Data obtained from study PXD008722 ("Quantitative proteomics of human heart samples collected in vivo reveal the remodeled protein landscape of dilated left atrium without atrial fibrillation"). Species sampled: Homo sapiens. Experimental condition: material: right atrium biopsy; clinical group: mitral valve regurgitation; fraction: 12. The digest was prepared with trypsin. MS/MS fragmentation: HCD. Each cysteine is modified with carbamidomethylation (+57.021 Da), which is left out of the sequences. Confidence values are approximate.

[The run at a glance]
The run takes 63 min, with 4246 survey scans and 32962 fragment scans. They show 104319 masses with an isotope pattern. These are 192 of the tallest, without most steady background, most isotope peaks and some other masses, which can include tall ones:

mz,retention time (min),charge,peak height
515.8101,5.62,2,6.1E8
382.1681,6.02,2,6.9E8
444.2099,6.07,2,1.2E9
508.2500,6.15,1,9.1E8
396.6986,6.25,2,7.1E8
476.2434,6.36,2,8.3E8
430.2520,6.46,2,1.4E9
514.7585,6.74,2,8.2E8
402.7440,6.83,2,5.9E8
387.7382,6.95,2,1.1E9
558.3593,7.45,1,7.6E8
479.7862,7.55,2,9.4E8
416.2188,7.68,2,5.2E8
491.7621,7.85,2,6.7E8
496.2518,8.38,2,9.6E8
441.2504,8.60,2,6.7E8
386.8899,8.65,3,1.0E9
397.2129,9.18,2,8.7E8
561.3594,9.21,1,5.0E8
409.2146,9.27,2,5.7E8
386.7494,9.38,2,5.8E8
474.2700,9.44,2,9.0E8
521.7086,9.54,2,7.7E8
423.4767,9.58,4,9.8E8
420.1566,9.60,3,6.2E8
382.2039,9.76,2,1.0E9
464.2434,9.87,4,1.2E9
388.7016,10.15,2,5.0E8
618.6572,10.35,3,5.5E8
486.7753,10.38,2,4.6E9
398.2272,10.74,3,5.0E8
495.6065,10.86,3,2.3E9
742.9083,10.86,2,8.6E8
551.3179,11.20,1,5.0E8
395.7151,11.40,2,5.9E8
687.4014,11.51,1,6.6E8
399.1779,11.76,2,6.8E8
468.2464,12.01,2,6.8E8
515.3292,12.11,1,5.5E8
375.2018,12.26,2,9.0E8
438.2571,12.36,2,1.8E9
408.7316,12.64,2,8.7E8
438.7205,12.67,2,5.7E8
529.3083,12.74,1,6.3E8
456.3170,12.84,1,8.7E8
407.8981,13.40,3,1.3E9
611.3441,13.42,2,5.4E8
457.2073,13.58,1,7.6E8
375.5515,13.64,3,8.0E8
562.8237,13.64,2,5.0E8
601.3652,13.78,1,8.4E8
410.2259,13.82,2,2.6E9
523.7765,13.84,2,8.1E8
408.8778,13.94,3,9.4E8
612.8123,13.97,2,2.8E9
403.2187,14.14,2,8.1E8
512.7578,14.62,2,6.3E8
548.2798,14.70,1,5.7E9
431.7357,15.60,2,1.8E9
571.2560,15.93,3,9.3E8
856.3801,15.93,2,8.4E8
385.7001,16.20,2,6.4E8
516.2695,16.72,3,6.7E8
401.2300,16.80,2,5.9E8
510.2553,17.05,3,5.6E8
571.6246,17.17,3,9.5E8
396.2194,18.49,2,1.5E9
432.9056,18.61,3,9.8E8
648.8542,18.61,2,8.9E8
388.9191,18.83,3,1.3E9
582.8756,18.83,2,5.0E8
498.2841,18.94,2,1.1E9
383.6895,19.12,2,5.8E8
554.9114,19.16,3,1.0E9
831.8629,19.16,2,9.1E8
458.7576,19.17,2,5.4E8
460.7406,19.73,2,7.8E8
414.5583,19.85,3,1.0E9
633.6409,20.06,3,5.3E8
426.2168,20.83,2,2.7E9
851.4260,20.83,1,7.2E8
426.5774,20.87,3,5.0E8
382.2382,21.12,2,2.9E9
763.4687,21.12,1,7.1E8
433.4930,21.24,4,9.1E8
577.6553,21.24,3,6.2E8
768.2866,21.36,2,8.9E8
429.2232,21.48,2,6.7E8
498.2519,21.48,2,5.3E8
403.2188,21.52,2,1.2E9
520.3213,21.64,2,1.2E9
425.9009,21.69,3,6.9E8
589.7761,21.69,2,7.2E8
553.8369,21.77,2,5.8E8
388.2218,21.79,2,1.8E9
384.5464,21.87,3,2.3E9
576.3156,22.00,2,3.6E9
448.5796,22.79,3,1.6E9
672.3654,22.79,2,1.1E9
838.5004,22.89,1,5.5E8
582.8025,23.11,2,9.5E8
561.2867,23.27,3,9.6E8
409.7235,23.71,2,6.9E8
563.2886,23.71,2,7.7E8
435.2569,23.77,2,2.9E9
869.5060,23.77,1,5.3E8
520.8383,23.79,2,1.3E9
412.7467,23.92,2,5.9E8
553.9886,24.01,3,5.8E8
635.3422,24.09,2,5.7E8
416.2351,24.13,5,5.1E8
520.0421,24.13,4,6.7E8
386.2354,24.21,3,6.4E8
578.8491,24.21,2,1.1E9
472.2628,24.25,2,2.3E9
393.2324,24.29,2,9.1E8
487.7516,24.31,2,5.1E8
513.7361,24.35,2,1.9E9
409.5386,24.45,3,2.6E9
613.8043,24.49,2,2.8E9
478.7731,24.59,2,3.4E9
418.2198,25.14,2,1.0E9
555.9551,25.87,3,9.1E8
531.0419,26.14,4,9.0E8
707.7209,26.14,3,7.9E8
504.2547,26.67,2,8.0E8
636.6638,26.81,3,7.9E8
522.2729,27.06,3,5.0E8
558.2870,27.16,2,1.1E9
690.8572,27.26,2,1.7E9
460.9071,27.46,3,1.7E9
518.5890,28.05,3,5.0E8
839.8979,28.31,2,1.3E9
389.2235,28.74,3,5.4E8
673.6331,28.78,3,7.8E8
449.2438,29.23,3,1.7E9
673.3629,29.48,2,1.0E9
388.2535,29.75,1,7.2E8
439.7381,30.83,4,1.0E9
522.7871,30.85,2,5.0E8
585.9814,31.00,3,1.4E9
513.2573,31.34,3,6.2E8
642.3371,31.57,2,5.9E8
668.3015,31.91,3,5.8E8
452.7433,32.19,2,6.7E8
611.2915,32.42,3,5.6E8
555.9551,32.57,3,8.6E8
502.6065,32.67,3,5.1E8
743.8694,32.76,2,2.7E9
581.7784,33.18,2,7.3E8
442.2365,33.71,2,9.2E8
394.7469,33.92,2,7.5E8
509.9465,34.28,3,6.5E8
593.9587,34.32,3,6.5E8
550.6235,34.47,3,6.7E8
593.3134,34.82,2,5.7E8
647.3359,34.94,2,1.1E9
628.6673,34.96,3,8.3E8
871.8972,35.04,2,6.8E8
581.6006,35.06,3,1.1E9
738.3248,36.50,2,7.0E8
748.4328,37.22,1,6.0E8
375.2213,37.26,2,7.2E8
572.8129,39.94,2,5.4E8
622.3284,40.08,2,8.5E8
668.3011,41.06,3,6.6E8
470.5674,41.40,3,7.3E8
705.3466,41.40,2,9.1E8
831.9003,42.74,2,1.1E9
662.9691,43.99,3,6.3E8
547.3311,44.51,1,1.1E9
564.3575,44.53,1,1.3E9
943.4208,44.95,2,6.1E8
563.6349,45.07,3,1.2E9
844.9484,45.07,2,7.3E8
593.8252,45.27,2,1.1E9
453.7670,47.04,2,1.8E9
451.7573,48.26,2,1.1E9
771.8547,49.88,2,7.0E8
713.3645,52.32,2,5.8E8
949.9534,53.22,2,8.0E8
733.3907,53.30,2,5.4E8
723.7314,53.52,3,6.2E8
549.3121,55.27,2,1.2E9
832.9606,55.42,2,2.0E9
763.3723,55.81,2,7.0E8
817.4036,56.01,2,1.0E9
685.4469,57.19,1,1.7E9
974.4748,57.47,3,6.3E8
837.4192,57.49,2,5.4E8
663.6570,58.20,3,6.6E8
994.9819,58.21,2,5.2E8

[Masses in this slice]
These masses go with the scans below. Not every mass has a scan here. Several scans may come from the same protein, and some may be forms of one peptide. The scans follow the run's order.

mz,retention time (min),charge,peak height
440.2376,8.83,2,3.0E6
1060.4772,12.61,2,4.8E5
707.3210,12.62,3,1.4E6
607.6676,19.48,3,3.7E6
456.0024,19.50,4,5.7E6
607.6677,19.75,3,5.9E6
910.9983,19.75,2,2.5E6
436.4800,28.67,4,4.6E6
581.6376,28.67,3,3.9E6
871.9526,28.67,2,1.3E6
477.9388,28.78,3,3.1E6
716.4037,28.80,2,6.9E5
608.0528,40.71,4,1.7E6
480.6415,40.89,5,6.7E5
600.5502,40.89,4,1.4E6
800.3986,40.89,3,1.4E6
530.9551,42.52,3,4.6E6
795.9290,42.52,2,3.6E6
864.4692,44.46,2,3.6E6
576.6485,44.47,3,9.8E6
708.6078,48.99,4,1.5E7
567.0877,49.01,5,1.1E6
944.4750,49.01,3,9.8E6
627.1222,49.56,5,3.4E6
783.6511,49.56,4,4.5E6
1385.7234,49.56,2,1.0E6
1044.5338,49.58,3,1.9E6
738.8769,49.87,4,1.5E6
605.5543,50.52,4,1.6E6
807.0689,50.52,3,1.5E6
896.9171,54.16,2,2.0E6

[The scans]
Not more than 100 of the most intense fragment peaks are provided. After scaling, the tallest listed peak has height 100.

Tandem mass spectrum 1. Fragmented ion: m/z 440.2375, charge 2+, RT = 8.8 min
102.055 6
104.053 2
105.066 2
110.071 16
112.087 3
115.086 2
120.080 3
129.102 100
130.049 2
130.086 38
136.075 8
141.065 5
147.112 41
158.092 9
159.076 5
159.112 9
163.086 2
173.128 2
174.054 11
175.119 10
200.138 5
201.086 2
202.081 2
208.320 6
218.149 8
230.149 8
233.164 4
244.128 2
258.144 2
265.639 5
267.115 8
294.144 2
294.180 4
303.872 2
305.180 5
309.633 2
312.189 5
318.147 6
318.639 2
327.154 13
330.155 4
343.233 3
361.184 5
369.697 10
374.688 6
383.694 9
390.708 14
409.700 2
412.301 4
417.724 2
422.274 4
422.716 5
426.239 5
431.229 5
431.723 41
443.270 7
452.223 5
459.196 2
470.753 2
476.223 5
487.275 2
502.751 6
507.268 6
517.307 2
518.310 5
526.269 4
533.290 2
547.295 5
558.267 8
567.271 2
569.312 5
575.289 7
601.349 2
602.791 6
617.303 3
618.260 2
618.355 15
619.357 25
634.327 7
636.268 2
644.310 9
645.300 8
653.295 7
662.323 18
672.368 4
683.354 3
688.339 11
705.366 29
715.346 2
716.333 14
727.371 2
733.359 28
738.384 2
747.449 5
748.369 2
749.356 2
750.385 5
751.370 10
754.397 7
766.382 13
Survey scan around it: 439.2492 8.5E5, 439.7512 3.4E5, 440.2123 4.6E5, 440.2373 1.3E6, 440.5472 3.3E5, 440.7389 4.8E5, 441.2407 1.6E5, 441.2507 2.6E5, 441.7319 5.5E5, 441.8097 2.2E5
Annotation: {"y1": 147.11, "y2": 218.15, "y3": 305.18, "y5": 533.29, "b3": 476.22, "b4": 575.29, "b5": 662.32, "b6": 733.36, "y1-H2O": 129.10, "y1-NH3": 130.09, "y2-H2O": 200.14, "y5-H2O++": 258.14, "y6-NH3": 672.37, "b2-NH3": 330.16, "b3-NH3": 459.20, "b4-NH3": 558.27, "b5-H2O": 644.31, "b5-NH3": 645.30, "b6-H2O": 715.35, "b6-NH3": 716.33, "a1": 163.09, "a4": 547.30, "a5": 634.33, "a6": 705.37, "p-H2O++": 431.23, "p-NH3++": 431.72, "imm. E": 102.06, "imm. R-NH3": 112.09}
Ranking:
#1 W[+3.9949]REVSAK (90%)
Source protein: Succinate-semialdehyde dehydrogenase, mitochondrial (ALDH5A1, P51649)

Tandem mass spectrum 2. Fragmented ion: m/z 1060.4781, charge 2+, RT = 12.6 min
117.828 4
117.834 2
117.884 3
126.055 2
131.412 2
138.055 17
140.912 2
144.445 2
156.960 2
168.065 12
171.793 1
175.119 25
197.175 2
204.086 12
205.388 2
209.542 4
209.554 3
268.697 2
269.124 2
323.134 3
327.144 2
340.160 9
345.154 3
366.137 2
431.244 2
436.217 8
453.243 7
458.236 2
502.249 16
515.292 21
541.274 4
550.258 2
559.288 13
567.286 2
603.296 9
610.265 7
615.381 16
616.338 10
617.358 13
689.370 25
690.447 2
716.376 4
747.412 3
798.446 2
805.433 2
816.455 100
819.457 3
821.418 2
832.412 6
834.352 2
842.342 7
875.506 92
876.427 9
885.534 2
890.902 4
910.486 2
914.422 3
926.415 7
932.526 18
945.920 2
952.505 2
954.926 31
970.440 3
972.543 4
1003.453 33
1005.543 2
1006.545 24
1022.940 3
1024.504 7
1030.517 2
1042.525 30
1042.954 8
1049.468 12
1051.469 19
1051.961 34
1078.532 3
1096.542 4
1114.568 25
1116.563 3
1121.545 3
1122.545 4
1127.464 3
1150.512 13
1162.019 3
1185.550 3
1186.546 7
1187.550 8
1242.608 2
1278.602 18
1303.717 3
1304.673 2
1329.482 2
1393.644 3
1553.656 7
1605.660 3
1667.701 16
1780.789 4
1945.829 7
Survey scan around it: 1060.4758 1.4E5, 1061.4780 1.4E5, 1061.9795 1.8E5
Annotation: {"y1": 175.12, "y4": 515.29, "y5": 616.34, "y7": 832.41, "y9": 1049.47, "y10": 1150.51, "y11": 1278.60, "y12": 1393.64, "y13": 1553.66, "y14": 1667.70, "y14++": 834.35, "y15": 1780.79, "y15++": 890.90, "y16++": 926.42, "y17++": 954.93, "y18++": 1003.45, "b3": 269.12, "b4": 340.16, "b5": 453.24, "b6": 567.29, "b8": 842.34, "b9": 970.44, "b15": 1605.66, "b18": 1945.83, "y17-H2O++": 945.92, "b4-NH3": 323.13, "b5-NH3": 436.22, "b6-NH3": 550.26, "p-H2O++": 1051.47, "p-NH3++": 1051.96}
Ranking:
#1 NPGALNCDKTGCSETPKN[+0.9840]R (98%)
Source protein: Sarcalumenin (SRL, Q86TD4)

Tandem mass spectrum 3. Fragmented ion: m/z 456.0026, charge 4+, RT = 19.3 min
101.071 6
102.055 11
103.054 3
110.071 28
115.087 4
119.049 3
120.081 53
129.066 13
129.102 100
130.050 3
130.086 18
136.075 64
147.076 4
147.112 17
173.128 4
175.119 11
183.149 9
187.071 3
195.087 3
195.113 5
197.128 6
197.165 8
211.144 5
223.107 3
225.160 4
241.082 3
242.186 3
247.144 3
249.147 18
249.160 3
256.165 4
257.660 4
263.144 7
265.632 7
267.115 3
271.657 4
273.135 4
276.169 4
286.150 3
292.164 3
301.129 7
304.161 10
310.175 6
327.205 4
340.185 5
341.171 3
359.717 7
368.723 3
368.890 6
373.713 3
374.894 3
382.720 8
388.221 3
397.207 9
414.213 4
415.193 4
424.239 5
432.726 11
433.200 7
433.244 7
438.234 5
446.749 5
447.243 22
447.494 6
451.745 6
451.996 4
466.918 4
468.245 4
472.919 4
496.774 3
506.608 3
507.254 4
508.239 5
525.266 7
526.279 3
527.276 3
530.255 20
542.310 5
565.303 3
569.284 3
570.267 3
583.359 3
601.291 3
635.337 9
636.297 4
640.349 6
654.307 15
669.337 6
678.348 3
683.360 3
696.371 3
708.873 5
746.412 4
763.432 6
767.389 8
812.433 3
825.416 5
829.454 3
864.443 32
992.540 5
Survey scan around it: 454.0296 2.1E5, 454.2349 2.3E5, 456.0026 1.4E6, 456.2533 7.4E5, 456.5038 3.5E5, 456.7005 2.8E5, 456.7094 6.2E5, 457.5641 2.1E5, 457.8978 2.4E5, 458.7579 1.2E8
Annotation: {"y1": 147.11, "y2": 310.18, "y3": 397.21, "y4": 525.27, "y5": 654.31, "y6": 767.39, "y7": 864.44, "y7++": 432.73, "y8": 992.54, "y8++": 496.77, "y11++": 640.35, "y12++": 708.87, "y12+++": 472.92, "y13+++": 527.28, "b2": 242.19, "b4": 542.31, "b4++": 271.66, "b7": 829.45, "y1-H2O": 129.10, "y1-NH3": 130.09, "y2-H2O": 292.16, "y2-NH3++": 147.08, "y4-H2O": 507.25, "y4-NH3": 508.24, "y5-H2O": 636.30, "b2-NH3": 225.16, "b3-NH3": 388.22, "b4-NH3++": 263.14, "b7-NH3": 812.43, "p-NH3++++": 451.75, "int(PLE)": 340.19, "int(IYH)": 414.21, "int(PLEQ)": 468.25, "imm. Q": 101.07, "imm. E": 102.06, "imm. H": 110.07, "imm. Y": 136.08, "p-NH3++++ 13C": 452.00}
Ranking:
#1 KIYHSSIKPLEQSYK (99%)
Source protein: Sarcalumenin (SRL, Q86TD4)

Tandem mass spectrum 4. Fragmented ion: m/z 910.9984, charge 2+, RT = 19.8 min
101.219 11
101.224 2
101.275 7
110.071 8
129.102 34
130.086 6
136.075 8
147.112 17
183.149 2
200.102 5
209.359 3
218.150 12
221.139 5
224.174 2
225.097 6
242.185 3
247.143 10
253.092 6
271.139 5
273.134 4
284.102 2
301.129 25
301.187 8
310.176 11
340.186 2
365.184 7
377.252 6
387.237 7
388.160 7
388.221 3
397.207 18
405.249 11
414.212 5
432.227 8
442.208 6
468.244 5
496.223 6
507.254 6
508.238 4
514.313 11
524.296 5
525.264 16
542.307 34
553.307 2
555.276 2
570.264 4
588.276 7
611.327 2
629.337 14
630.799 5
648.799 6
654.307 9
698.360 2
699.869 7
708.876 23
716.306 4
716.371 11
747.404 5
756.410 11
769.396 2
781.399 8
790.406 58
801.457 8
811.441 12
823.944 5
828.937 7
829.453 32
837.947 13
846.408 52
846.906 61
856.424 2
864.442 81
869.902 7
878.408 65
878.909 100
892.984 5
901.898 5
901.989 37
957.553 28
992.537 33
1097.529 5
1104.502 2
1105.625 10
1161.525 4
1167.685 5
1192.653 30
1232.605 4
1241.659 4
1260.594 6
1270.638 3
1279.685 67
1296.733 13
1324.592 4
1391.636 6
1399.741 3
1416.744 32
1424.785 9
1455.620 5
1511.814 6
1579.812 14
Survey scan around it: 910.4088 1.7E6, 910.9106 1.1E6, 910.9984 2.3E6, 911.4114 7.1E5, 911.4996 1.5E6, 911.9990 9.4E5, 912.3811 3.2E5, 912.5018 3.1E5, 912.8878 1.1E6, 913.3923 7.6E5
Same neutral mass as scan 3, in a different charge state. Shared peaks include that scan's y1, y2, y3, y4, y5, y7, y8 and y12++.
Annotation: {"y1": 147.11, "y2": 310.18, "y3": 397.21, "y4": 525.26, "y5": 654.31, "y7": 864.44, "y8": 992.54, "y9": 1105.63, "y10": 1192.65, "y11": 1279.69, "y12": 1416.74, "y12++": 708.88, "y13": 1579.81, "y13++": 790.41, "b2": 242.19, "b3": 405.25, "b4": 542.31, "b5": 629.34, "b6": 716.37, "b7": 829.45, "b8": 957.55, "b10": 1167.69, "b11": 1296.73, "b12": 1424.79, "b13": 1511.81, "b13++": 756.41, "b14++": 837.95, "y1-H2O": 129.10, "y1-NH3": 130.09, "y4-H2O": 507.25, "y4-NH3": 508.24, "y12-H2O++": 699.87, "y13-H2O++": 781.40, "b2-H2O": 224.17, "b3-H2O": 387.24, "b3-NH3": 388.22, "b4-H2O": 524.30, "b5-H2O": 611.33, "b6-H2O": 698.36, "b7-H2O": 811.44, "b13-H2O++": 747.40, "b14-H2O++": 828.94, "a3": 377.25, "a4": 514.31, "a7": 801.46, "p-H2O++": 901.99, "int(HS)": 225.10, "int(YH-CO)": 273.13, "int(YH)": 301.13, "int(PLE)": 340.19, "int(YHS)": 388.16, "int(IYH)": 414.21, "int(PLEQ)": 468.24, "int(PLEQS)": 555.28, "imm. H": 110.07, "imm. Y": 136.08}
Ranking:
#1 KIYHSSIKPLEQSYK (99%)
Source protein: Sarcalumenin (SRL, Q86TD4)

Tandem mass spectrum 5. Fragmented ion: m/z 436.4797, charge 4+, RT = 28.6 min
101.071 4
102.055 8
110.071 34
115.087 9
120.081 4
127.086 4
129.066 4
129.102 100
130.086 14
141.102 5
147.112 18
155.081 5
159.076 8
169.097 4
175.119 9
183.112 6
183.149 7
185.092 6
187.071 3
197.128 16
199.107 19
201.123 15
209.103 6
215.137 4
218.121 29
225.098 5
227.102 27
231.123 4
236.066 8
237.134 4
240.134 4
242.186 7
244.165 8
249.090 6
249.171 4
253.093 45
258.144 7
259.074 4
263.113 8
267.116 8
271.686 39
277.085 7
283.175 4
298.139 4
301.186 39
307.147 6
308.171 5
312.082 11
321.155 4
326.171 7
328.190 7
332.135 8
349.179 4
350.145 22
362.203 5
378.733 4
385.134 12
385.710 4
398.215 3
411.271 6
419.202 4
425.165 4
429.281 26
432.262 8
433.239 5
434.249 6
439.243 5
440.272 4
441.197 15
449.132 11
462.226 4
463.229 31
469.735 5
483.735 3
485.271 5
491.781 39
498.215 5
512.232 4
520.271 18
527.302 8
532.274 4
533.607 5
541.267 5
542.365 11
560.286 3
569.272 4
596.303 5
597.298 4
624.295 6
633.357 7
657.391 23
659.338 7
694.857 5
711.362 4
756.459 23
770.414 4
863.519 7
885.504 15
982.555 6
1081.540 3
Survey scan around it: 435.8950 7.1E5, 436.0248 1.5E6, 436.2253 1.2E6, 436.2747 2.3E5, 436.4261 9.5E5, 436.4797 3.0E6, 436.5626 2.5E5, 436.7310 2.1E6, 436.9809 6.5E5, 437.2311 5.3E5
Annotation: {"y1": 147.11, "y2": 244.17, "y3": 301.19, "y4": 429.28, "y5": 542.37, "y5++": 271.69, "y6": 657.39, "y7": 756.46, "y7++": 378.73, "y8": 885.50, "y9": 982.56, "y9++": 491.78, "y9+++": 328.19, "y10++": 527.30, "y12+++": 432.26, "b2": 277.09, "b4": 449.13, "y1-H2O": 129.10, "y1-NH3": 130.09, "y3-H2O": 283.18, "y4-H2O": 411.27, "y8-H2O++": 434.25, "b2-H2O": 259.07, "b4-CH4SO": 385.13, "b5-CH4SO": 498.22, "a2": 249.09, "int(APE)": 298.14, "int(PEV)": 326.17, "int(PEVD)": 441.20, "imm. E": 102.06}
Ranking:
#1 M[+15.9949]EGDLKAPEVDIKGPK (99%)
Source protein: Neuroblast differentiation-associated protein AHNAK (AHNAK, Q09666)

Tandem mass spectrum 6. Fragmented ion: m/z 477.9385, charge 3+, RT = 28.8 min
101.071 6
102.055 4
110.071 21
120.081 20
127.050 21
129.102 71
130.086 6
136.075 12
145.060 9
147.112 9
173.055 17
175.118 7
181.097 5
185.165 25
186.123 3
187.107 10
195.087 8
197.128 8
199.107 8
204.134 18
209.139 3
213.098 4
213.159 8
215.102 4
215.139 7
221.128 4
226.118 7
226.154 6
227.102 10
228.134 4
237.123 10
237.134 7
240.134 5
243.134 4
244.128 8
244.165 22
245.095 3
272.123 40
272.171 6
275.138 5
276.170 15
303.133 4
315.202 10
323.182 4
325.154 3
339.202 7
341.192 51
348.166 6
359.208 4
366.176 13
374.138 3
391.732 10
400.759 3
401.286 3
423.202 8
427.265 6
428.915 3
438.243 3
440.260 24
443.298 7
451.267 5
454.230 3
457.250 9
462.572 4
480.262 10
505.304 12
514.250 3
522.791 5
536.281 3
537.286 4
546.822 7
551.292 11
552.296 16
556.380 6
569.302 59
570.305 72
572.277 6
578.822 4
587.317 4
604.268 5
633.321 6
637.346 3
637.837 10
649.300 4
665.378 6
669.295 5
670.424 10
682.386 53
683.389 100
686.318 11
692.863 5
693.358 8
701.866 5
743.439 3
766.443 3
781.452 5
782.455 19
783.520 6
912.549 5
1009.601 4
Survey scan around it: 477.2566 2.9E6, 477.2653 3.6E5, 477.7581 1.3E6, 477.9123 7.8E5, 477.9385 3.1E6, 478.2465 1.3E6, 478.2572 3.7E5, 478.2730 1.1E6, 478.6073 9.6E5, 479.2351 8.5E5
Annotation: {"y1": 147.11, "y2": 244.17, "y3": 315.20, "y4": 443.30, "y5": 556.38, "y6": 670.42, "y8": 912.55, "y9": 1009.60, "y9++": 505.30, "y10++": 578.82, "y11+++": 428.92, "b2": 276.17, "b3": 423.20, "b5": 649.30, "b5++": 325.15, "y1-H2O": 129.10, "y1-NH3": 130.09, "y2-H2O": 226.15, "y10-CH4SO++": 546.82, "y10-NH3++": 570.31, "b3-CH4SO": 359.21, "imm. E": 102.06, "imm. F": 120.08}
Ranking:
#1 FKM[+15.9949]PEINIKAPK (99%)
Source protein: Neuroblast differentiation-associated protein AHNAK (AHNAK, Q09666)

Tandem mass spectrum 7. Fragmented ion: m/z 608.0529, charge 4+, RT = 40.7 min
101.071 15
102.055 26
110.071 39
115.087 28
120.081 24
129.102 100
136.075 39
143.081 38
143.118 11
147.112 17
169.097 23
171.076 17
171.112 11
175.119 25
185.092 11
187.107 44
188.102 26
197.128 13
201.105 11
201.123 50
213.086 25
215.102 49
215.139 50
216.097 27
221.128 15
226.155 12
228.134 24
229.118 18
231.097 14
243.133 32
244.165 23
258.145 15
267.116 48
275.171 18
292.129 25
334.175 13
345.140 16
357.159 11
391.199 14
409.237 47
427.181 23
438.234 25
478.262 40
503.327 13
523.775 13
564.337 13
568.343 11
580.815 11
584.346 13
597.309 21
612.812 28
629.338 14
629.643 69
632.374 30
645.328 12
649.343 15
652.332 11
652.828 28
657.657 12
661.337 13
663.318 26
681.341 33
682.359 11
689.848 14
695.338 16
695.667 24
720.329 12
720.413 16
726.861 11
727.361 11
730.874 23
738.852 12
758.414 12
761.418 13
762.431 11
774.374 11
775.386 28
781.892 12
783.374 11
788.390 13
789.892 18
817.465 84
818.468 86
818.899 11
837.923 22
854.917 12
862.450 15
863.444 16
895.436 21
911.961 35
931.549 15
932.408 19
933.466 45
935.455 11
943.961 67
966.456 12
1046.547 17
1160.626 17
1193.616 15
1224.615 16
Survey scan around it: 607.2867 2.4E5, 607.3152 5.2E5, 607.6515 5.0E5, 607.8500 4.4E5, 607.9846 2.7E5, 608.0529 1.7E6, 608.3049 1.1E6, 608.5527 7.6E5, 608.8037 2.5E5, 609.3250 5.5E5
Annotation: {"y1": 147.11, "y2": 244.17, "y3": 391.20, "y5": 632.37, "y7++": 478.26, "y10": 1224.62, "y10++": 612.81, "y11++": 681.34, "y12++": 730.87, "y13++": 788.39, "y14++": 837.92, "y15++": 895.44, "y16++": 943.96, "y16+++": 629.64, "b2": 215.10, "y1-H2O": 129.10, "y2-H2O": 226.16, "y10-CH4SO++": 580.82, "y11-CH4SO++": 649.34, "y16-CH4SO++": 911.96, "y16-NH3++": 935.46, "a2": 187.11, "int(PDVD)": 427.18, "imm. H": 110.07}
Ranking:
#1 VDINTPDVDVHGPDWHLKM[+15.9949]PK (99%)
Source protein: Neuroblast differentiation-associated protein AHNAK (AHNAK, Q09666)

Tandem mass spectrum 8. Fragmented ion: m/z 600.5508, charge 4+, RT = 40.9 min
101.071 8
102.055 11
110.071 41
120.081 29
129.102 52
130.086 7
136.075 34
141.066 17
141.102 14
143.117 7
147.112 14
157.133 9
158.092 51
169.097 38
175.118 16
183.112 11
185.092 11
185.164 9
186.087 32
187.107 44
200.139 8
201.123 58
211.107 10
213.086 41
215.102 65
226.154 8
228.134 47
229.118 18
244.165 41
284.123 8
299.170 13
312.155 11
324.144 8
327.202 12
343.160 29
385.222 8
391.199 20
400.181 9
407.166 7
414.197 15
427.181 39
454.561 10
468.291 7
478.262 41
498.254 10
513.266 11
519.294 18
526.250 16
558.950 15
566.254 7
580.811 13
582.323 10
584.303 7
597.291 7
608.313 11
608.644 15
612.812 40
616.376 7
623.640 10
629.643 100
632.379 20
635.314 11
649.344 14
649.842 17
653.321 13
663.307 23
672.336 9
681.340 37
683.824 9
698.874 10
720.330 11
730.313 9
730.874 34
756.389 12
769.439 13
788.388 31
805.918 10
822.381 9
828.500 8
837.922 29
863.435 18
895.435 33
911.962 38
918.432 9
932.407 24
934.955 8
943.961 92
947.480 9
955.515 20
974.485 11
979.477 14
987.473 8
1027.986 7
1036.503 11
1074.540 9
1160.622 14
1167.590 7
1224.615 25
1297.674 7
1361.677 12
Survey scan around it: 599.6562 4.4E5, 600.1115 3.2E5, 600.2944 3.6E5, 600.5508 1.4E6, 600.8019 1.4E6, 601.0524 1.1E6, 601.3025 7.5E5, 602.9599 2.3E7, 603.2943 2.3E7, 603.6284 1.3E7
Annotation: {"y1": 147.11, "y2": 244.17, "y3": 391.20, "y4": 519.29, "y5": 632.38, "y6": 769.44, "y6++": 385.22, "y7": 955.52, "y7++": 478.26, "y9": 1167.59, "y9++": 584.30, "y10": 1224.62, "y10++": 612.81, "y11": 1361.68, "y11++": 681.34, "y11+++": 454.56, "y12++": 730.87, "y13++": 788.39, "y14++": 837.92, "y14+++": 558.95, "y15++": 895.44, "y15+++": 597.29, "y16++": 943.96, "y16+++": 629.64, "y17++": 979.48, "y17+++": 653.32, "y18++": 1036.50, "b2": 215.10, "b5": 513.27, "y1-H2O": 129.10, "y1-NH3": 130.09, "y2-H2O": 226.15, "y3-CH4SO": 327.20, "y10-CH4SO": 1160.62, "y10-CH4SO++": 580.81, "y11-CH4SO": 1297.67, "y11-CH4SO++": 649.34, "y11-H2O++": 672.34, "y12-CH4SO++": 698.87, "y13-CH4SO++": 756.39, "y14-CH4SO++": 805.92, "y15-CH4SO++": 863.44, "y16-CH4SO++": 911.96, "y16-H2O++": 934.96, "y17-CH4SO++": 947.48, "y18-NH3++": 1027.99, "a2": 187.11, "int(AP-CO)": 141.10, "int(NA-CO)": 158.09, "int(AP)": 169.10, "int(PD-CO)": 185.09, "int(NA)": 186.09, "int(IN-CO)": 200.14, "int(DI-CO)": 201.12, "int(PD)": 213.09, "int(IN)": 228.13, "int(DI)": 229.12, "int(APD)": 284.12, "int(INA)": 299.17, "int(PDV)": 312.16, "int(WH)": 324.14, "int(DIN)": 343.16, "int(HGPD)": 407.17, "int(DINA)": 414.20, "int(PDVD)": 427.18, "int(PDVDV)": 526.25, "int(PDVDVH)": 663.31, "imm. H": 110.07, "y11-CH4SO++ 13C": 649.84}
Ranking:
#1 VDINAPDVDVHGPDWHLKM[+15.9949]PK (99%)
Source protein: Neuroblast differentiation-associated protein AHNAK (AHNAK, Q09666)

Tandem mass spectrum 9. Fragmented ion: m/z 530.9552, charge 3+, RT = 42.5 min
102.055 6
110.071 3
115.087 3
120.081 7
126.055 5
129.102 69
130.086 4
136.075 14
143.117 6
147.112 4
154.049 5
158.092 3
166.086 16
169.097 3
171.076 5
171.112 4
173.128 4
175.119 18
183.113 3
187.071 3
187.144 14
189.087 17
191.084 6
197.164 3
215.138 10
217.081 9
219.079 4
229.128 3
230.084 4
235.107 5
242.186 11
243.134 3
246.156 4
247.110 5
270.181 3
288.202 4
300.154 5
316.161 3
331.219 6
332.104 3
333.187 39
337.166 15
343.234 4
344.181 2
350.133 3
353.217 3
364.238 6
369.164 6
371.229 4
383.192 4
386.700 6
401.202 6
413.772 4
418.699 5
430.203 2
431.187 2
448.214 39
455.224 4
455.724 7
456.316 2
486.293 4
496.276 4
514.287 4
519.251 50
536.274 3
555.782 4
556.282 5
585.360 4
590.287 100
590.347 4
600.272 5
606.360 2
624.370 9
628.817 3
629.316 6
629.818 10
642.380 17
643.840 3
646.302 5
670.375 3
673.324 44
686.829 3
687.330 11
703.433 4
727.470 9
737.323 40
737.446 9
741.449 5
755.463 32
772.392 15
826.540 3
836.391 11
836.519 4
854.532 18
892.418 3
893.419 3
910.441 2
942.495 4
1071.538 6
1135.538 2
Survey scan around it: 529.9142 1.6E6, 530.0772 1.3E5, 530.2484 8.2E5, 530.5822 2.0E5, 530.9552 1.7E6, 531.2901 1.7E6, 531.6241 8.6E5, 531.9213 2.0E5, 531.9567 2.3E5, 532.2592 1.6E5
Annotation: {"y1": 175.12, "y2": 246.16, "y3": 333.19, "y4": 448.21, "y5": 519.25, "y6": 590.29, "y7": 737.32, "y7++": 369.16, "y8": 836.39, "y8++": 418.70, "y11": 1135.54, "b2": 242.19, "b3": 343.23, "b4": 456.32, "b5": 585.36, "b6": 642.38, "b7": 755.46, "b8": 854.53, "y1-NH3": 158.09, "y2-NH3": 229.13, "y3-NH3": 316.16, "y4-H2O": 430.20, "y4-NH3": 431.19, "y7-CH4SO": 673.32, "y7-CH4SO++": 337.17, "y8-CH4SO": 772.39, "y8-CH4SO++": 386.70, "y10-CH4SO": 942.50, "y11-CH4SO": 1071.54, "b6-H2O": 624.37, "b8-H2O": 836.52, "a7": 727.47, "a8": 826.54, "int(GI-CO)": 143.12, "int(GI)": 171.11, "int(EG)": 187.07, "int(TI-CO)": 187.14, "int(M[+15.9949]A-CO)": 191.08, "int(TI)": 215.14, "int(M[+15.9949]A)": 219.08, "int(IE)": 243.13, "int(VM[+15.9949])": 247.11, "int(GIV)": 270.18, "int(IEG)": 300.15, "int(TIE)": 344.18, "int(TIEG)": 401.20, "imm. E": 102.06}
Ranking:
#1 LKTIEGIVM[+15.9949]AADSAR (98%)
Source protein: Sarcalumenin (SRL, Q86TD4)

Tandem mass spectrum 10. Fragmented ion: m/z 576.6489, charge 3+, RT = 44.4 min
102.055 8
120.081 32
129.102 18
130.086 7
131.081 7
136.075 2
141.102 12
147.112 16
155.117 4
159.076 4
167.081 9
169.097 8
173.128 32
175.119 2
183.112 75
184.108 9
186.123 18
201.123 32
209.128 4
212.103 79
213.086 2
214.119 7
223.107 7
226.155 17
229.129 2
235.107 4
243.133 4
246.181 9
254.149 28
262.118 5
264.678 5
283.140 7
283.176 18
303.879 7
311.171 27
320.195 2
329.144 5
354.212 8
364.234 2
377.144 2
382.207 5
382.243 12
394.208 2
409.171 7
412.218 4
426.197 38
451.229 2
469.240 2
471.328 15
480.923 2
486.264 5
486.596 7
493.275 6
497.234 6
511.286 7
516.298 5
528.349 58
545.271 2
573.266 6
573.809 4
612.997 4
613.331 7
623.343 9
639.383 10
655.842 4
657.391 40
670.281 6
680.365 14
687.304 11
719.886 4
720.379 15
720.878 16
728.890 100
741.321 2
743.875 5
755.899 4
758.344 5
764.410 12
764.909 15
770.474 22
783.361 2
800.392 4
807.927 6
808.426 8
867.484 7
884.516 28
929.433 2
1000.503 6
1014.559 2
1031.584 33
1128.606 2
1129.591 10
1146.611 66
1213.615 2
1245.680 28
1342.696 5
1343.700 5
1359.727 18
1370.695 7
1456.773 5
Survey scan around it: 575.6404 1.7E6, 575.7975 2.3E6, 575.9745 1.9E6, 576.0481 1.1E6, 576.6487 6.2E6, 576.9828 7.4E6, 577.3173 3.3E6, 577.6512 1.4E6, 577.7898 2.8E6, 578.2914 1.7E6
Annotation: {"y1": 147.11, "y2": 246.18, "y4": 471.33, "y5": 528.35, "y5++": 264.68, "y6": 657.39, "y7": 770.47, "y8": 884.52, "y9": 1031.58, "y9++": 516.30, "y10": 1146.61, "y10++": 573.81, "y11": 1245.68, "y11++": 623.34, "y12": 1359.73, "y12++": 680.37, "y13": 1456.77, "y13++": 728.89, "y13+++": 486.26, "y14++": 764.41, "y15++": 807.93, "b2": 201.12, "y1-H2O": 129.10, "y1-NH3": 130.09, "y6-H2O": 639.38, "y6-H2O++": 320.20, "y8-NH3": 867.48, "y9-NH3": 1014.56, "y10-H2O": 1128.61, "y10-NH3": 1129.59, "y12-NH3": 1342.70, "y13-H2O++": 719.89, "y13-NH3++": 720.38, "y14-NH3++": 755.90, "b2-H2O": 183.11, "b3-H2O": 254.15, "a2": 173.13, "int(SA-CO)": 131.08, "int(AP-CO)": 141.10, "int(SA)": 159.08, "int(AP)": 169.10, "int(PN-CO)": 184.11, "int(NV-CO)": 186.12, "int(PN)": 212.10, "int(NV)": 214.12, "int(PK)": 226.16, "int(LE)": 243.13, "int(FN)": 262.12, "int(APN)": 283.14, "int(GPK)": 283.18, "int(PNV)": 311.17, "int(NVD)": 329.14, "int(DFN)": 377.14, "int(APNV)": 382.21, "int(GPKV)": 382.24, "int(EGPK)": 412.22, "int(PNVD)": 426.20, "int(PNVDF)": 573.27, "int(PNVDFN)": 687.30, "imm. E": 102.06, "imm. F": 120.08, "y13+++ 13C": 486.60, "y13-NH3++ 13C": 720.88, "y14++ 13C": 764.91, "y15++ 13C": 808.43, "y12-NH3 13C": 1343.70}
Ranking:
#1 ISAPNVDFNLEGPKVK (99%)
Source protein: Neuroblast differentiation-associated protein AHNAK (AHNAK, Q09666)

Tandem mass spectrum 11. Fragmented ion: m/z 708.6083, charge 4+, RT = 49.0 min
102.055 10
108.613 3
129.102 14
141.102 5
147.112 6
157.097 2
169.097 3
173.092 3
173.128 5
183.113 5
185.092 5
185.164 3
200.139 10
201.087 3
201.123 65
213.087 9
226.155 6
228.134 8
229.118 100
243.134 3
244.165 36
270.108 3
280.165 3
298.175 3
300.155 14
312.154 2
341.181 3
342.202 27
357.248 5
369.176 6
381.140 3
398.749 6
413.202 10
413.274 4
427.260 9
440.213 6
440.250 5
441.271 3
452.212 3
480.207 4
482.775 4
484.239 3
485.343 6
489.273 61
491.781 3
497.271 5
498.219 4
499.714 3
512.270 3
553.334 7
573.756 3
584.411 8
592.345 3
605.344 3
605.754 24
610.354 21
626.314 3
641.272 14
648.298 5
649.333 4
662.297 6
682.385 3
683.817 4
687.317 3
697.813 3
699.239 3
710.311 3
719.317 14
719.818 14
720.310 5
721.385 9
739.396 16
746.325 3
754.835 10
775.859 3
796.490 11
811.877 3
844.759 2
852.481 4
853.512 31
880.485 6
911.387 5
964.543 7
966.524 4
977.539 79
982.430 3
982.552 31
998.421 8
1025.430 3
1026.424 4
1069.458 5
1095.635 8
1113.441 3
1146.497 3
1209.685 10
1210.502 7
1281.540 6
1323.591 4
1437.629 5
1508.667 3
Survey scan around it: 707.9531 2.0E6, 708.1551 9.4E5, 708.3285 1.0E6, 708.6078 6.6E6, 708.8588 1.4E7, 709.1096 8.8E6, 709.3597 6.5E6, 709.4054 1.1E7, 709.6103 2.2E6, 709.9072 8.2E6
Annotation: {"y1": 147.11, "y2": 244.17, "y3": 357.25, "y4": 485.34, "y5": 584.41, "y7": 796.49, "y7++": 398.75, "y8": 853.51, "y8++": 427.26, "y9": 982.55, "y9++": 491.78, "y10": 1095.64, "y11": 1209.69, "y11++": 605.34, "y23+++": 844.76, "b2": 229.12, "b3": 300.16, "b5": 484.24, "b13++": 697.81, "b15++": 811.88, "y1-H2O": 129.10, "y2-H2O": 226.16, "y9-H2O": 964.54, "y9-H2O++": 482.78, "b14-H2O++": 746.33, "a2": 201.12, "int(GPD)": 270.11, "int(PSL-H2O)": 280.17, "int(PSL)": 298.18, "int(PDV)": 312.15, "int(GPDV)": 369.18, "int(PSLD)": 413.20, "int(PDIN)": 440.21, "int(PDVK)": 440.25, "int(PSLDV)": 512.27, "int(PDVKI)": 553.33, "int(PSLDVH)": 649.33, "imm. E": 102.06}
Ranking:
#1 VEAPSLDVHM[+15.9949]DSPDINIEGPDVKIPK (99%)
Source protein: Neuroblast differentiation-associated protein AHNAK (AHNAK, Q09666)
Probably mixed in: VELVPPTPAEIPR, charge 2, m/z 709.40; its peaks: b3 342.20, b4 441.27, y6 682.39, y8 880.49, y9 977.54

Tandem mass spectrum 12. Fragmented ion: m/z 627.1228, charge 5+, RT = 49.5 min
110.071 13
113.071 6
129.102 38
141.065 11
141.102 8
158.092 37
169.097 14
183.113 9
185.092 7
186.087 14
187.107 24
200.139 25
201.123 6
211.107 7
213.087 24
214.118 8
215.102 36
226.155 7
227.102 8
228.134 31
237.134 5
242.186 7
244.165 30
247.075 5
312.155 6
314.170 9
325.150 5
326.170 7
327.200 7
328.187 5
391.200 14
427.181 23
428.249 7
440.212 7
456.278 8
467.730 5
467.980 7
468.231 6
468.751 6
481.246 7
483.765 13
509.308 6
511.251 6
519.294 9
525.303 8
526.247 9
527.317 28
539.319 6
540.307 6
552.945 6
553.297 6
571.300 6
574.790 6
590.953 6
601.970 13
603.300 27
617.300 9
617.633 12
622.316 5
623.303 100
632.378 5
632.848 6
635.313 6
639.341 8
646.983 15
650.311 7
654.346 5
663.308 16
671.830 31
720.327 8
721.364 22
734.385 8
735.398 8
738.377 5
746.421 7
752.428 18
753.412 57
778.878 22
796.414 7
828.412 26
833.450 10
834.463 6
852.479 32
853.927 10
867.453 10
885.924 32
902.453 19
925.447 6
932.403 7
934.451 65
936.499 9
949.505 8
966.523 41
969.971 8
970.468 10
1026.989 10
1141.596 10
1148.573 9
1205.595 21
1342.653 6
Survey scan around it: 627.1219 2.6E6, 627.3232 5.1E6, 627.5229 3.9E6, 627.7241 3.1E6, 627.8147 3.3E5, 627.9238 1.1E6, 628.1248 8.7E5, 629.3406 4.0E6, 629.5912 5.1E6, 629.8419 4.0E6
Annotation: {"y2": 244.17, "y3": 391.20, "y4": 519.29, "y5": 632.38, "y6": 746.42, "y7": 936.50, "y7++": 468.75, "y9": 1148.57, "y9++": 574.79, "y10": 1205.60, "y10++": 603.30, "y11": 1342.65, "y11++": 671.83, "y12++": 721.36, "y12+++": 481.25, "y13++": 778.88, "y14++": 828.41, "y15++": 885.92, "y15+++": 590.95, "y16++": 934.45, "y16+++": 623.30, "y17++": 969.97, "y17+++": 646.98, "y18++": 1026.99, "b2": 215.10, "b3": 328.19, "b4": 456.28, "b5": 527.32, "b7": 753.41, "b8": 852.48, "b9": 966.52, "b9++": 483.77, "b10++": 540.31, "b12++": 632.85, "y1-H2O": 129.10, "y2-H2O": 226.16, "y3-CH4SO": 327.20, "y10-CH4SO": 1141.60, "y10-CH4SO++": 571.30, "y14-CH4SO++": 796.41, "y15-CH4SO++": 853.93, "y16-CH4SO++": 902.45, "y16-H2O++": 925.45, "b5-H2O": 509.31, "b7-H2O": 735.40, "b8-H2O": 834.46, "b9-NH3": 949.51, "a2": 187.11, "int(AP-CO)": 141.10, "int(NA-CO)": 158.09, "int(AP)": 169.10, "int(PD-CO)": 185.09, "int(NA)": 186.09, "int(KA)": 200.14, "int(PD)": 213.09, "int(VN)": 214.12, "int(PE)": 227.10, "int(NL)": 228.13, "int(VH)": 237.13, "int(IK)": 242.19, "int(PDV)": 312.16, "int(VDV)": 314.17, "int(PEV)": 326.17, "int(PDVD)": 427.18, "int(DIKA)": 428.25, "int(PEVN)": 440.21, "int(PDVDV)": 526.25, "int(PEVNL)": 553.30, "int(PDVDVH)": 663.31, "imm. H": 110.07, "y17++ 13C": 970.47}
Ranking:
#1 VDIKAPEVNLNAPDVDVHGPDW[+3.9949]NLKM[+15.9949]PK (90%)
Source protein: Neuroblast differentiation-associated protein AHNAK (AHNAK, Q09666)

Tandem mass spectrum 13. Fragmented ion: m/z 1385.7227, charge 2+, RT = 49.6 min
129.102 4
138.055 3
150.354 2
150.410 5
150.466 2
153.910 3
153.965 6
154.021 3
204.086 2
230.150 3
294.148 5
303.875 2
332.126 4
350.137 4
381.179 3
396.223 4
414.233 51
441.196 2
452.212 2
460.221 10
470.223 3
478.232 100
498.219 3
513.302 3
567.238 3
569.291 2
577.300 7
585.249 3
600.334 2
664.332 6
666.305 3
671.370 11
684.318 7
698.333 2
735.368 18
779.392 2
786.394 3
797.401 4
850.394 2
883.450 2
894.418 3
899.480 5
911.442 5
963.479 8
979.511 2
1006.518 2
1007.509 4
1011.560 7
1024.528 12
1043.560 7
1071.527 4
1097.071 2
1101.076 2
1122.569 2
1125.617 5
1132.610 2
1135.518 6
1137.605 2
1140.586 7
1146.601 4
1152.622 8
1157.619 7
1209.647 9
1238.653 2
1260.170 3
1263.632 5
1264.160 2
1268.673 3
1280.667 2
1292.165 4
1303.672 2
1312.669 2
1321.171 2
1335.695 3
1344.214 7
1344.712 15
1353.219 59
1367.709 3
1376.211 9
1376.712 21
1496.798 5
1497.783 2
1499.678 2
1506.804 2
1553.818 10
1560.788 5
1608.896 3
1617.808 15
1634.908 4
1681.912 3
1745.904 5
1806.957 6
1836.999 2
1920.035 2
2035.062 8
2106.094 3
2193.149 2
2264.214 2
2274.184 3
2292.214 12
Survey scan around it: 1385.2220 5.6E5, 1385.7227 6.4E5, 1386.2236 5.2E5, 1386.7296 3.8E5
Annotation: {"y2": 294.15, "y3": 381.18, "y4": 478.23, "y5": 577.30, "y6": 664.33, "y7": 735.37, "y8": 850.39, "y9": 963.48, "y11": 1135.52, "y12": 1263.63, "y13": 1376.71, "y15": 1560.79, "y16": 1617.81, "y17": 1745.90, "y20++": 1043.56, "y21++": 1101.08, "y22++": 1157.62, "y25++": 1292.17, "y26++": 1335.70, "b6": 569.29, "b7": 684.32, "b8": 797.40, "b9": 911.44, "b10": 1024.53, "b11": 1152.62, "b12": 1209.65, "b15": 1506.80, "b16": 1634.91, "b18": 1806.96, "b19": 1920.04, "b20": 2035.06, "b21": 2106.09, "b22": 2193.15, "b22++": 1097.07, "b23": 2292.21, "b23++": 1146.60, "b25++": 1238.65, "y1-H2O": 129.10, "y2-CH4SO": 230.15, "y4-CH4SO": 414.23, "y4-H2O": 460.22, "y5-CH4SO": 513.30, "y6-CH4SO": 600.33, "y7-CH4SO": 671.37, "y8-CH4SO": 786.39, "y9-CH4SO": 899.48, "y11-CH4SO": 1071.53, "y15-CH4SO": 1496.80, "y16-CH4SO": 1553.82, "y17-CH4SO": 1681.91, "y20-CH4SO++": 1011.56, "y22-CH4SO++": 1125.62, "y25-CH4SO++": 1260.17, "b7-H2O": 666.31, "b8-H2O": 779.39, "b9-NH3": 894.42, "b10-H2O": 1006.52, "b10-NH3": 1007.51, "b23-H2O": 2274.18, "b23-H2O++": 1137.61, "a9": 883.45, "a23": 2264.21, "p-CH4SO++": 1353.22, "p-H2O++": 1376.21, "int(PSM[+15.9949])": 332.13, "int(PDLD)": 441.20}
Ranking:
#1 VSGPDLDLNLKGPSLKGDLDASVPSM[+15.9949]K selected as M+1 (99%)
Source protein: Neuroblast differentiation-associated protein AHNAK (AHNAK, Q09666)

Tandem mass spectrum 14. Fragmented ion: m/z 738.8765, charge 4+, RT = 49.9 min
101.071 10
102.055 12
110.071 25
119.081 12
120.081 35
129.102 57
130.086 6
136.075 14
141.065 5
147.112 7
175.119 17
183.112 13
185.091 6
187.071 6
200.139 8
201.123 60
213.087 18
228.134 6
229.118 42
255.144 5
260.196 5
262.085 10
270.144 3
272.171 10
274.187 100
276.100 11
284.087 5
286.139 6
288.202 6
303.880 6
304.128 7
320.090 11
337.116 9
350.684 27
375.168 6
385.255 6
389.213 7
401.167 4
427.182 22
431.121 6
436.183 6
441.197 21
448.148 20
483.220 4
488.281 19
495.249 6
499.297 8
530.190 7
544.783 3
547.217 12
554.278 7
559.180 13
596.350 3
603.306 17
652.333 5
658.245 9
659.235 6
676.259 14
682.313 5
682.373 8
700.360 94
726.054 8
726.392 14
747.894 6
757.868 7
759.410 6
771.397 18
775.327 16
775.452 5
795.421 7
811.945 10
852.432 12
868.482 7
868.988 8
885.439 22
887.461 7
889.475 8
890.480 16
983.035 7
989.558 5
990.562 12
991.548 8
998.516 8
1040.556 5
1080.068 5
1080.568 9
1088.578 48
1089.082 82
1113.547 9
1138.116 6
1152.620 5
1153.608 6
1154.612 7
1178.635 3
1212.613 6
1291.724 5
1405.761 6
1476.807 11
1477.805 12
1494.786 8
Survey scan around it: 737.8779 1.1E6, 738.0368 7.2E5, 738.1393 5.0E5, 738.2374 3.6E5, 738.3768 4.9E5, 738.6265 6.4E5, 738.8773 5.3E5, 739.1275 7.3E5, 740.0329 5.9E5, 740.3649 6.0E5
Annotation: {"y1": 175.12, "y2": 274.19, "y3": 389.21, "y4": 488.28, "y5": 603.31, "y6": 700.36, "y6++": 350.68, "y7": 771.40, "y8": 885.44, "y9": 998.52, "y10": 1113.55, "y11": 1212.61, "y14": 1494.79, "y14++": 747.89, "y15++": 811.95, "y16++": 868.48, "y20++": 1088.58, "y20+++": 726.05, "y21++": 1138.12, "b2": 229.12, "b3": 286.14, "b4": 401.17, "b6": 676.26, "b7": 775.33, "y20-NH3++": 1080.07, "b5-H2O": 530.19, "b6-H2O": 658.25, "b6-NH3": 659.24, "a2": 201.12, "int(PD-CO)": 185.09, "int(EG)": 187.07, "int(QV-CO)": 200.14, "int(PD)": 213.09, "int(QV)": 228.13, "int(M[+15.9949]Q)": 276.10, "int(GDM[+15.9949])": 320.09, "int(M[+15.9949]QV)": 375.17, "int(PDVD)": 427.18, "int(PDLD)": 441.20, "int(GDM[+15.9949]Q)": 448.15, "int(PDLDI)": 554.28, "int(PDLDIK)": 682.37, "imm. Q": 101.07, "imm. E": 102.06, "y20+++ 13C": 726.39, "y16++ 13C": 868.99, "y20-NH3++ 13C": 1080.57, "y20++ 13C": 1089.08}
Ranking:
#1 VEGDM[+15.9949]QVPDLDIKGPKVDINAPDVDVR selected as M+2 (99%)
Source protein: Neuroblast differentiation-associated protein AHNAK (AHNAK, Q09666)

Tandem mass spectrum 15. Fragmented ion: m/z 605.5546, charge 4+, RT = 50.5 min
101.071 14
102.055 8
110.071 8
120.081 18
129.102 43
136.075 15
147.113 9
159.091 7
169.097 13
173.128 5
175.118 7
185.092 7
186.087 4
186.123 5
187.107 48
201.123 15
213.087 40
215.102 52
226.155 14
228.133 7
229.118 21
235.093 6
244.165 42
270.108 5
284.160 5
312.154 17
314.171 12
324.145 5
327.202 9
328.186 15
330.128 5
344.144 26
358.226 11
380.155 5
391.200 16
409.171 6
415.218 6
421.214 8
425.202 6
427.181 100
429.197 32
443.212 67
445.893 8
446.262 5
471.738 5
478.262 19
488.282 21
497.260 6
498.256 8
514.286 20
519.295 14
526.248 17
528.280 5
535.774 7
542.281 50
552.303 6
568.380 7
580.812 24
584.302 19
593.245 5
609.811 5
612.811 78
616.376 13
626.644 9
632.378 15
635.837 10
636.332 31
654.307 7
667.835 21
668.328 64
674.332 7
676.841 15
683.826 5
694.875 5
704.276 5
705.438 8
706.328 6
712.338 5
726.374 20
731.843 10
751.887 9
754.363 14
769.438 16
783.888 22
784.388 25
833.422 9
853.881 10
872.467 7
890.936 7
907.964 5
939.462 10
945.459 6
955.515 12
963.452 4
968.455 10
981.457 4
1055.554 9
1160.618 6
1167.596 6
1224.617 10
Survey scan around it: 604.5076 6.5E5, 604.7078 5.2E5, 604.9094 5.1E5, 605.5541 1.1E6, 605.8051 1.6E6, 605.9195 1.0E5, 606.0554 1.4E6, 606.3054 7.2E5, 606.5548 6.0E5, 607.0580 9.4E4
Annotation: {"y1": 147.11, "y2": 244.17, "y3": 391.20, "y4": 519.30, "y5": 632.38, "y6": 769.44, "y7": 955.52, "y7++": 478.26, "y8++": 535.77, "y9": 1167.60, "y9++": 584.30, "y10": 1224.62, "y10++": 612.81, "y11++": 676.84, "y12++": 726.37, "y13++": 783.89, "y14++": 833.42, "y15++": 890.94, "y16++": 939.46, "y16+++": 626.64, "b2": 215.10, "b3": 328.19, "b4": 443.21, "b5": 542.28, "b7": 754.36, "b9": 968.46, "y1-H2O": 129.10, "y2-H2O": 226.16, "y3-CH4SO": 327.20, "y5-CH4SO": 568.38, "y6-CH4SO": 705.44, "y7-CH4SO++": 446.26, "y9-CH4SO++": 552.30, "y10-CH4SO": 1160.62, "y10-CH4SO++": 580.81, "y11-H2O++": 667.84, "y11-NH3++": 668.33, "y13-CH4SO++": 751.89, "b4-H2O": 425.20, "a2": 187.11, "a4": 415.22, "a5": 514.29, "int(PD-CO)": 185.09, "int(QG)": 186.09, "int(DI-CO)": 201.12, "int(PD)": 213.09, "int(VQ)": 228.13, "int(DI)": 229.12, "int(GPD)": 270.11, "int(DVP)": 312.15, "int(VDV)": 314.17, "int(WH)": 324.15, "int(DVD)": 330.13, "int(DID)": 344.14, "int(DVPD)": 427.18, "int(DVDV)": 429.20, "int(PDVDV)": 526.25, "int(PDVDVQ)": 654.31, "imm. Q": 101.07, "imm. H": 110.07, "imm. W": 159.09, "y13++ 13C": 784.39}
Ranking:
#1 VDIDVPDVDVQGPDWHLKM[+15.9949]PK (99%)
Source protein: Neuroblast differentiation-associated protein AHNAK (AHNAK, Q09666)

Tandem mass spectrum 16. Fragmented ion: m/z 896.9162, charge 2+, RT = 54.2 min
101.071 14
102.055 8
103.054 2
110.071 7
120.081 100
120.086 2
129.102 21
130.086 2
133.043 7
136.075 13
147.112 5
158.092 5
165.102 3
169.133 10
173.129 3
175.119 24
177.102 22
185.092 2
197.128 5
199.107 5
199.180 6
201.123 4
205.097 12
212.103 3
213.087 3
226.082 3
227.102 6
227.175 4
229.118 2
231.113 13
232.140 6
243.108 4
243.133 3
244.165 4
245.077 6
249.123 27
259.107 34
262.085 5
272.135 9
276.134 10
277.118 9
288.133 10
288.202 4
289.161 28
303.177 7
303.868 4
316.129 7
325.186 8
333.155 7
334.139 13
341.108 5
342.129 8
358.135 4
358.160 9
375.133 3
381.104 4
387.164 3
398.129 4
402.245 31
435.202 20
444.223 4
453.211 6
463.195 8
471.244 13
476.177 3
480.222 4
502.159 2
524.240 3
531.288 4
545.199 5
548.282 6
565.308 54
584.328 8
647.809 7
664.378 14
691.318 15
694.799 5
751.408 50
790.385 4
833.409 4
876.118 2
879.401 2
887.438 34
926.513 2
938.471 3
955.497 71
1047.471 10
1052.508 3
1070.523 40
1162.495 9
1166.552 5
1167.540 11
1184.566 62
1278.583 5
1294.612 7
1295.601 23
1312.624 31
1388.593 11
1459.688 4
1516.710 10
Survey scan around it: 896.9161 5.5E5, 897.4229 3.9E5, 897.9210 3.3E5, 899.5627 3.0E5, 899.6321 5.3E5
Annotation: {"y1": 175.12, "y2": 289.16, "y3": 402.25, "y4": 565.31, "y5": 664.38, "y6": 751.41, "y8": 955.50, "y9": 1070.52, "y10": 1184.57, "y11": 1312.62, "y12": 1459.69, "y13": 1516.71, "b2": 277.12, "b3": 334.14, "y1-NH3": 158.09, "y2-NH3": 272.14, "y4-NH3": 548.28, "y8-NH3": 938.47, "y9-H2O": 1052.51, "y10-H2O": 1166.55, "y10-NH3": 1167.54, "y11-H2O": 1294.61, "y11-NH3": 1295.60, "y11-H2O++": 647.81, "b2-H2O": 259.11, "b3-H2O": 316.13, "b4-H2O": 463.20, "a1": 102.06, "a2": 249.12, "int(FG-CO)": 177.10, "int(FG)": 205.10, "int(QN)": 243.11, "int(FQ)": 276.13, "int(GFQ)": 333.16, "int(QNN[+0.9840])": 358.14, "int(FGFQ)": 480.22, "imm. Q": 101.07, "imm. F": 120.08, "imm. Y": 136.08}
Ranking:
#1 EFGFQNN[+0.9840]GFSVYINR (99%)
Source protein: Nuclear protein localization protein 4 homolog (NPLOC4, Q8TAT6)

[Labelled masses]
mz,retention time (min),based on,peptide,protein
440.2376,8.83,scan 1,W[+3.9949]REVSAK,ALDH5A1
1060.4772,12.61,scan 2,NPGALNCDKTGCSETPKN[+0.9840]R,SRL
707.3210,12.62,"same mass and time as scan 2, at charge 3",NPGALNCDKTGCSETPKN[+0.9840]R,SRL
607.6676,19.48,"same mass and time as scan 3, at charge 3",KIYHSSIKPLEQSYK,SRL
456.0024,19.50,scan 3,KIYHSSIKPLEQSYK,SRL
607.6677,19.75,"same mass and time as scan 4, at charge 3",KIYHSSIKPLEQSYK,SRL
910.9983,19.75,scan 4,KIYHSSIKPLEQSYK,SRL
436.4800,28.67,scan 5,M[+15.9949]EGDLKAPEVDIKGPK,AHNAK
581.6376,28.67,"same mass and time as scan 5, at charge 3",M[+15.9949]EGDLKAPEVDIKGPK,AHNAK
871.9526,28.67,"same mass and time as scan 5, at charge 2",M[+15.9949]EGDLKAPEVDIKGPK,AHNAK
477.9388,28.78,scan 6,FKM[+15.9949]PEINIKAPK,AHNAK
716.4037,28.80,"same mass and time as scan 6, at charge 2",FKM[+15.9949]PEINIKAPK,AHNAK
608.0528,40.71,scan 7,VDINTPDVDVHGPDWHLKM[+15.9949]PK,AHNAK
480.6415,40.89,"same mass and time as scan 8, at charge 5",VDINAPDVDVHGPDWHLKM[+15.9949]PK,AHNAK
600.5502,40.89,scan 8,VDINAPDVDVHGPDWHLKM[+15.9949]PK,AHNAK
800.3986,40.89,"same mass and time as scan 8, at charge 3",VDINAPDVDVHGPDWHLKM[+15.9949]PK,AHNAK
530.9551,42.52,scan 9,LKTIEGIVM[+15.9949]AADSAR,SRL
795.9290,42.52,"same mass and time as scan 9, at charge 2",LKTIEGIVM[+15.9949]AADSAR,SRL
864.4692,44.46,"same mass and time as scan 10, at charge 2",ISAPNVDFNLEGPKVK,AHNAK
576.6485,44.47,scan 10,ISAPNVDFNLEGPKVK,AHNAK
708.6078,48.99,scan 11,VEAPSLDVHM[+15.9949]DSPDINIEGPDVKIPK,AHNAK
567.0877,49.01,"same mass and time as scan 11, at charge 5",VEAPSLDVHM[+15.9949]DSPDINIEGPDVKIPK,AHNAK
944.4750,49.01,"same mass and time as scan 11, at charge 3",VEAPSLDVHM[+15.9949]DSPDINIEGPDVKIPK,AHNAK
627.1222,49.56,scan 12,VDIKAPEVNLNAPDVDVHGPDW[+3.9949]NLKM[+15.9949]PK,AHNAK
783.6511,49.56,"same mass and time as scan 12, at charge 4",VDIKAPEVNLNAPDVDVHGPDW[+3.9949]NLKM[+15.9949]PK,AHNAK
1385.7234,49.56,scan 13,VSGPDLDLNLKGPSLKGDLDASVPSM[+15.9949]K selected as M+1,AHNAK
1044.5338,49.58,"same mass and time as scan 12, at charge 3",VDIKAPEVNLNAPDVDVHGPDW[+3.9949]NLKM[+15.9949]PK,AHNAK
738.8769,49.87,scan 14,VEGDM[+15.9949]QVPDLDIKGPKVDINAPDVDVR selected as M+2,AHNAK
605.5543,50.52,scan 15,VDIDVPDVDVQGPDWHLKM[+15.9949]PK,AHNAK
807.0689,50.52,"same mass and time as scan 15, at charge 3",VDIDVPDVDVQGPDWHLKM[+15.9949]PK,AHNAK
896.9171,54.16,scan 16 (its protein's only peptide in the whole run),EFGFQNN[+0.9840]GFSVYINR,NPLOC4 (rests on one peptide)

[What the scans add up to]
- Scans 2, 3, 4 and 9: 3 peptides of Sarcalumenin (SRL, Q86TD4). These scans cover residues 62-76, 143-157 and 451-469 of its 473 residues.
- Scans 5, 6, 7, 8, 10, 11, 12, 13, 14 and 15: 10 peptides of Neuroblast differentiation-associated protein AHNAK (AHNAK, Q09666). These scans cover residues 3449-3476, 3584-3604, 3898-3924, 4026-4041, 4170-4190, 4762-4782, 4837-4848, 4949-4974, 5297-5323 and 5447-5462 of its 5890 residues.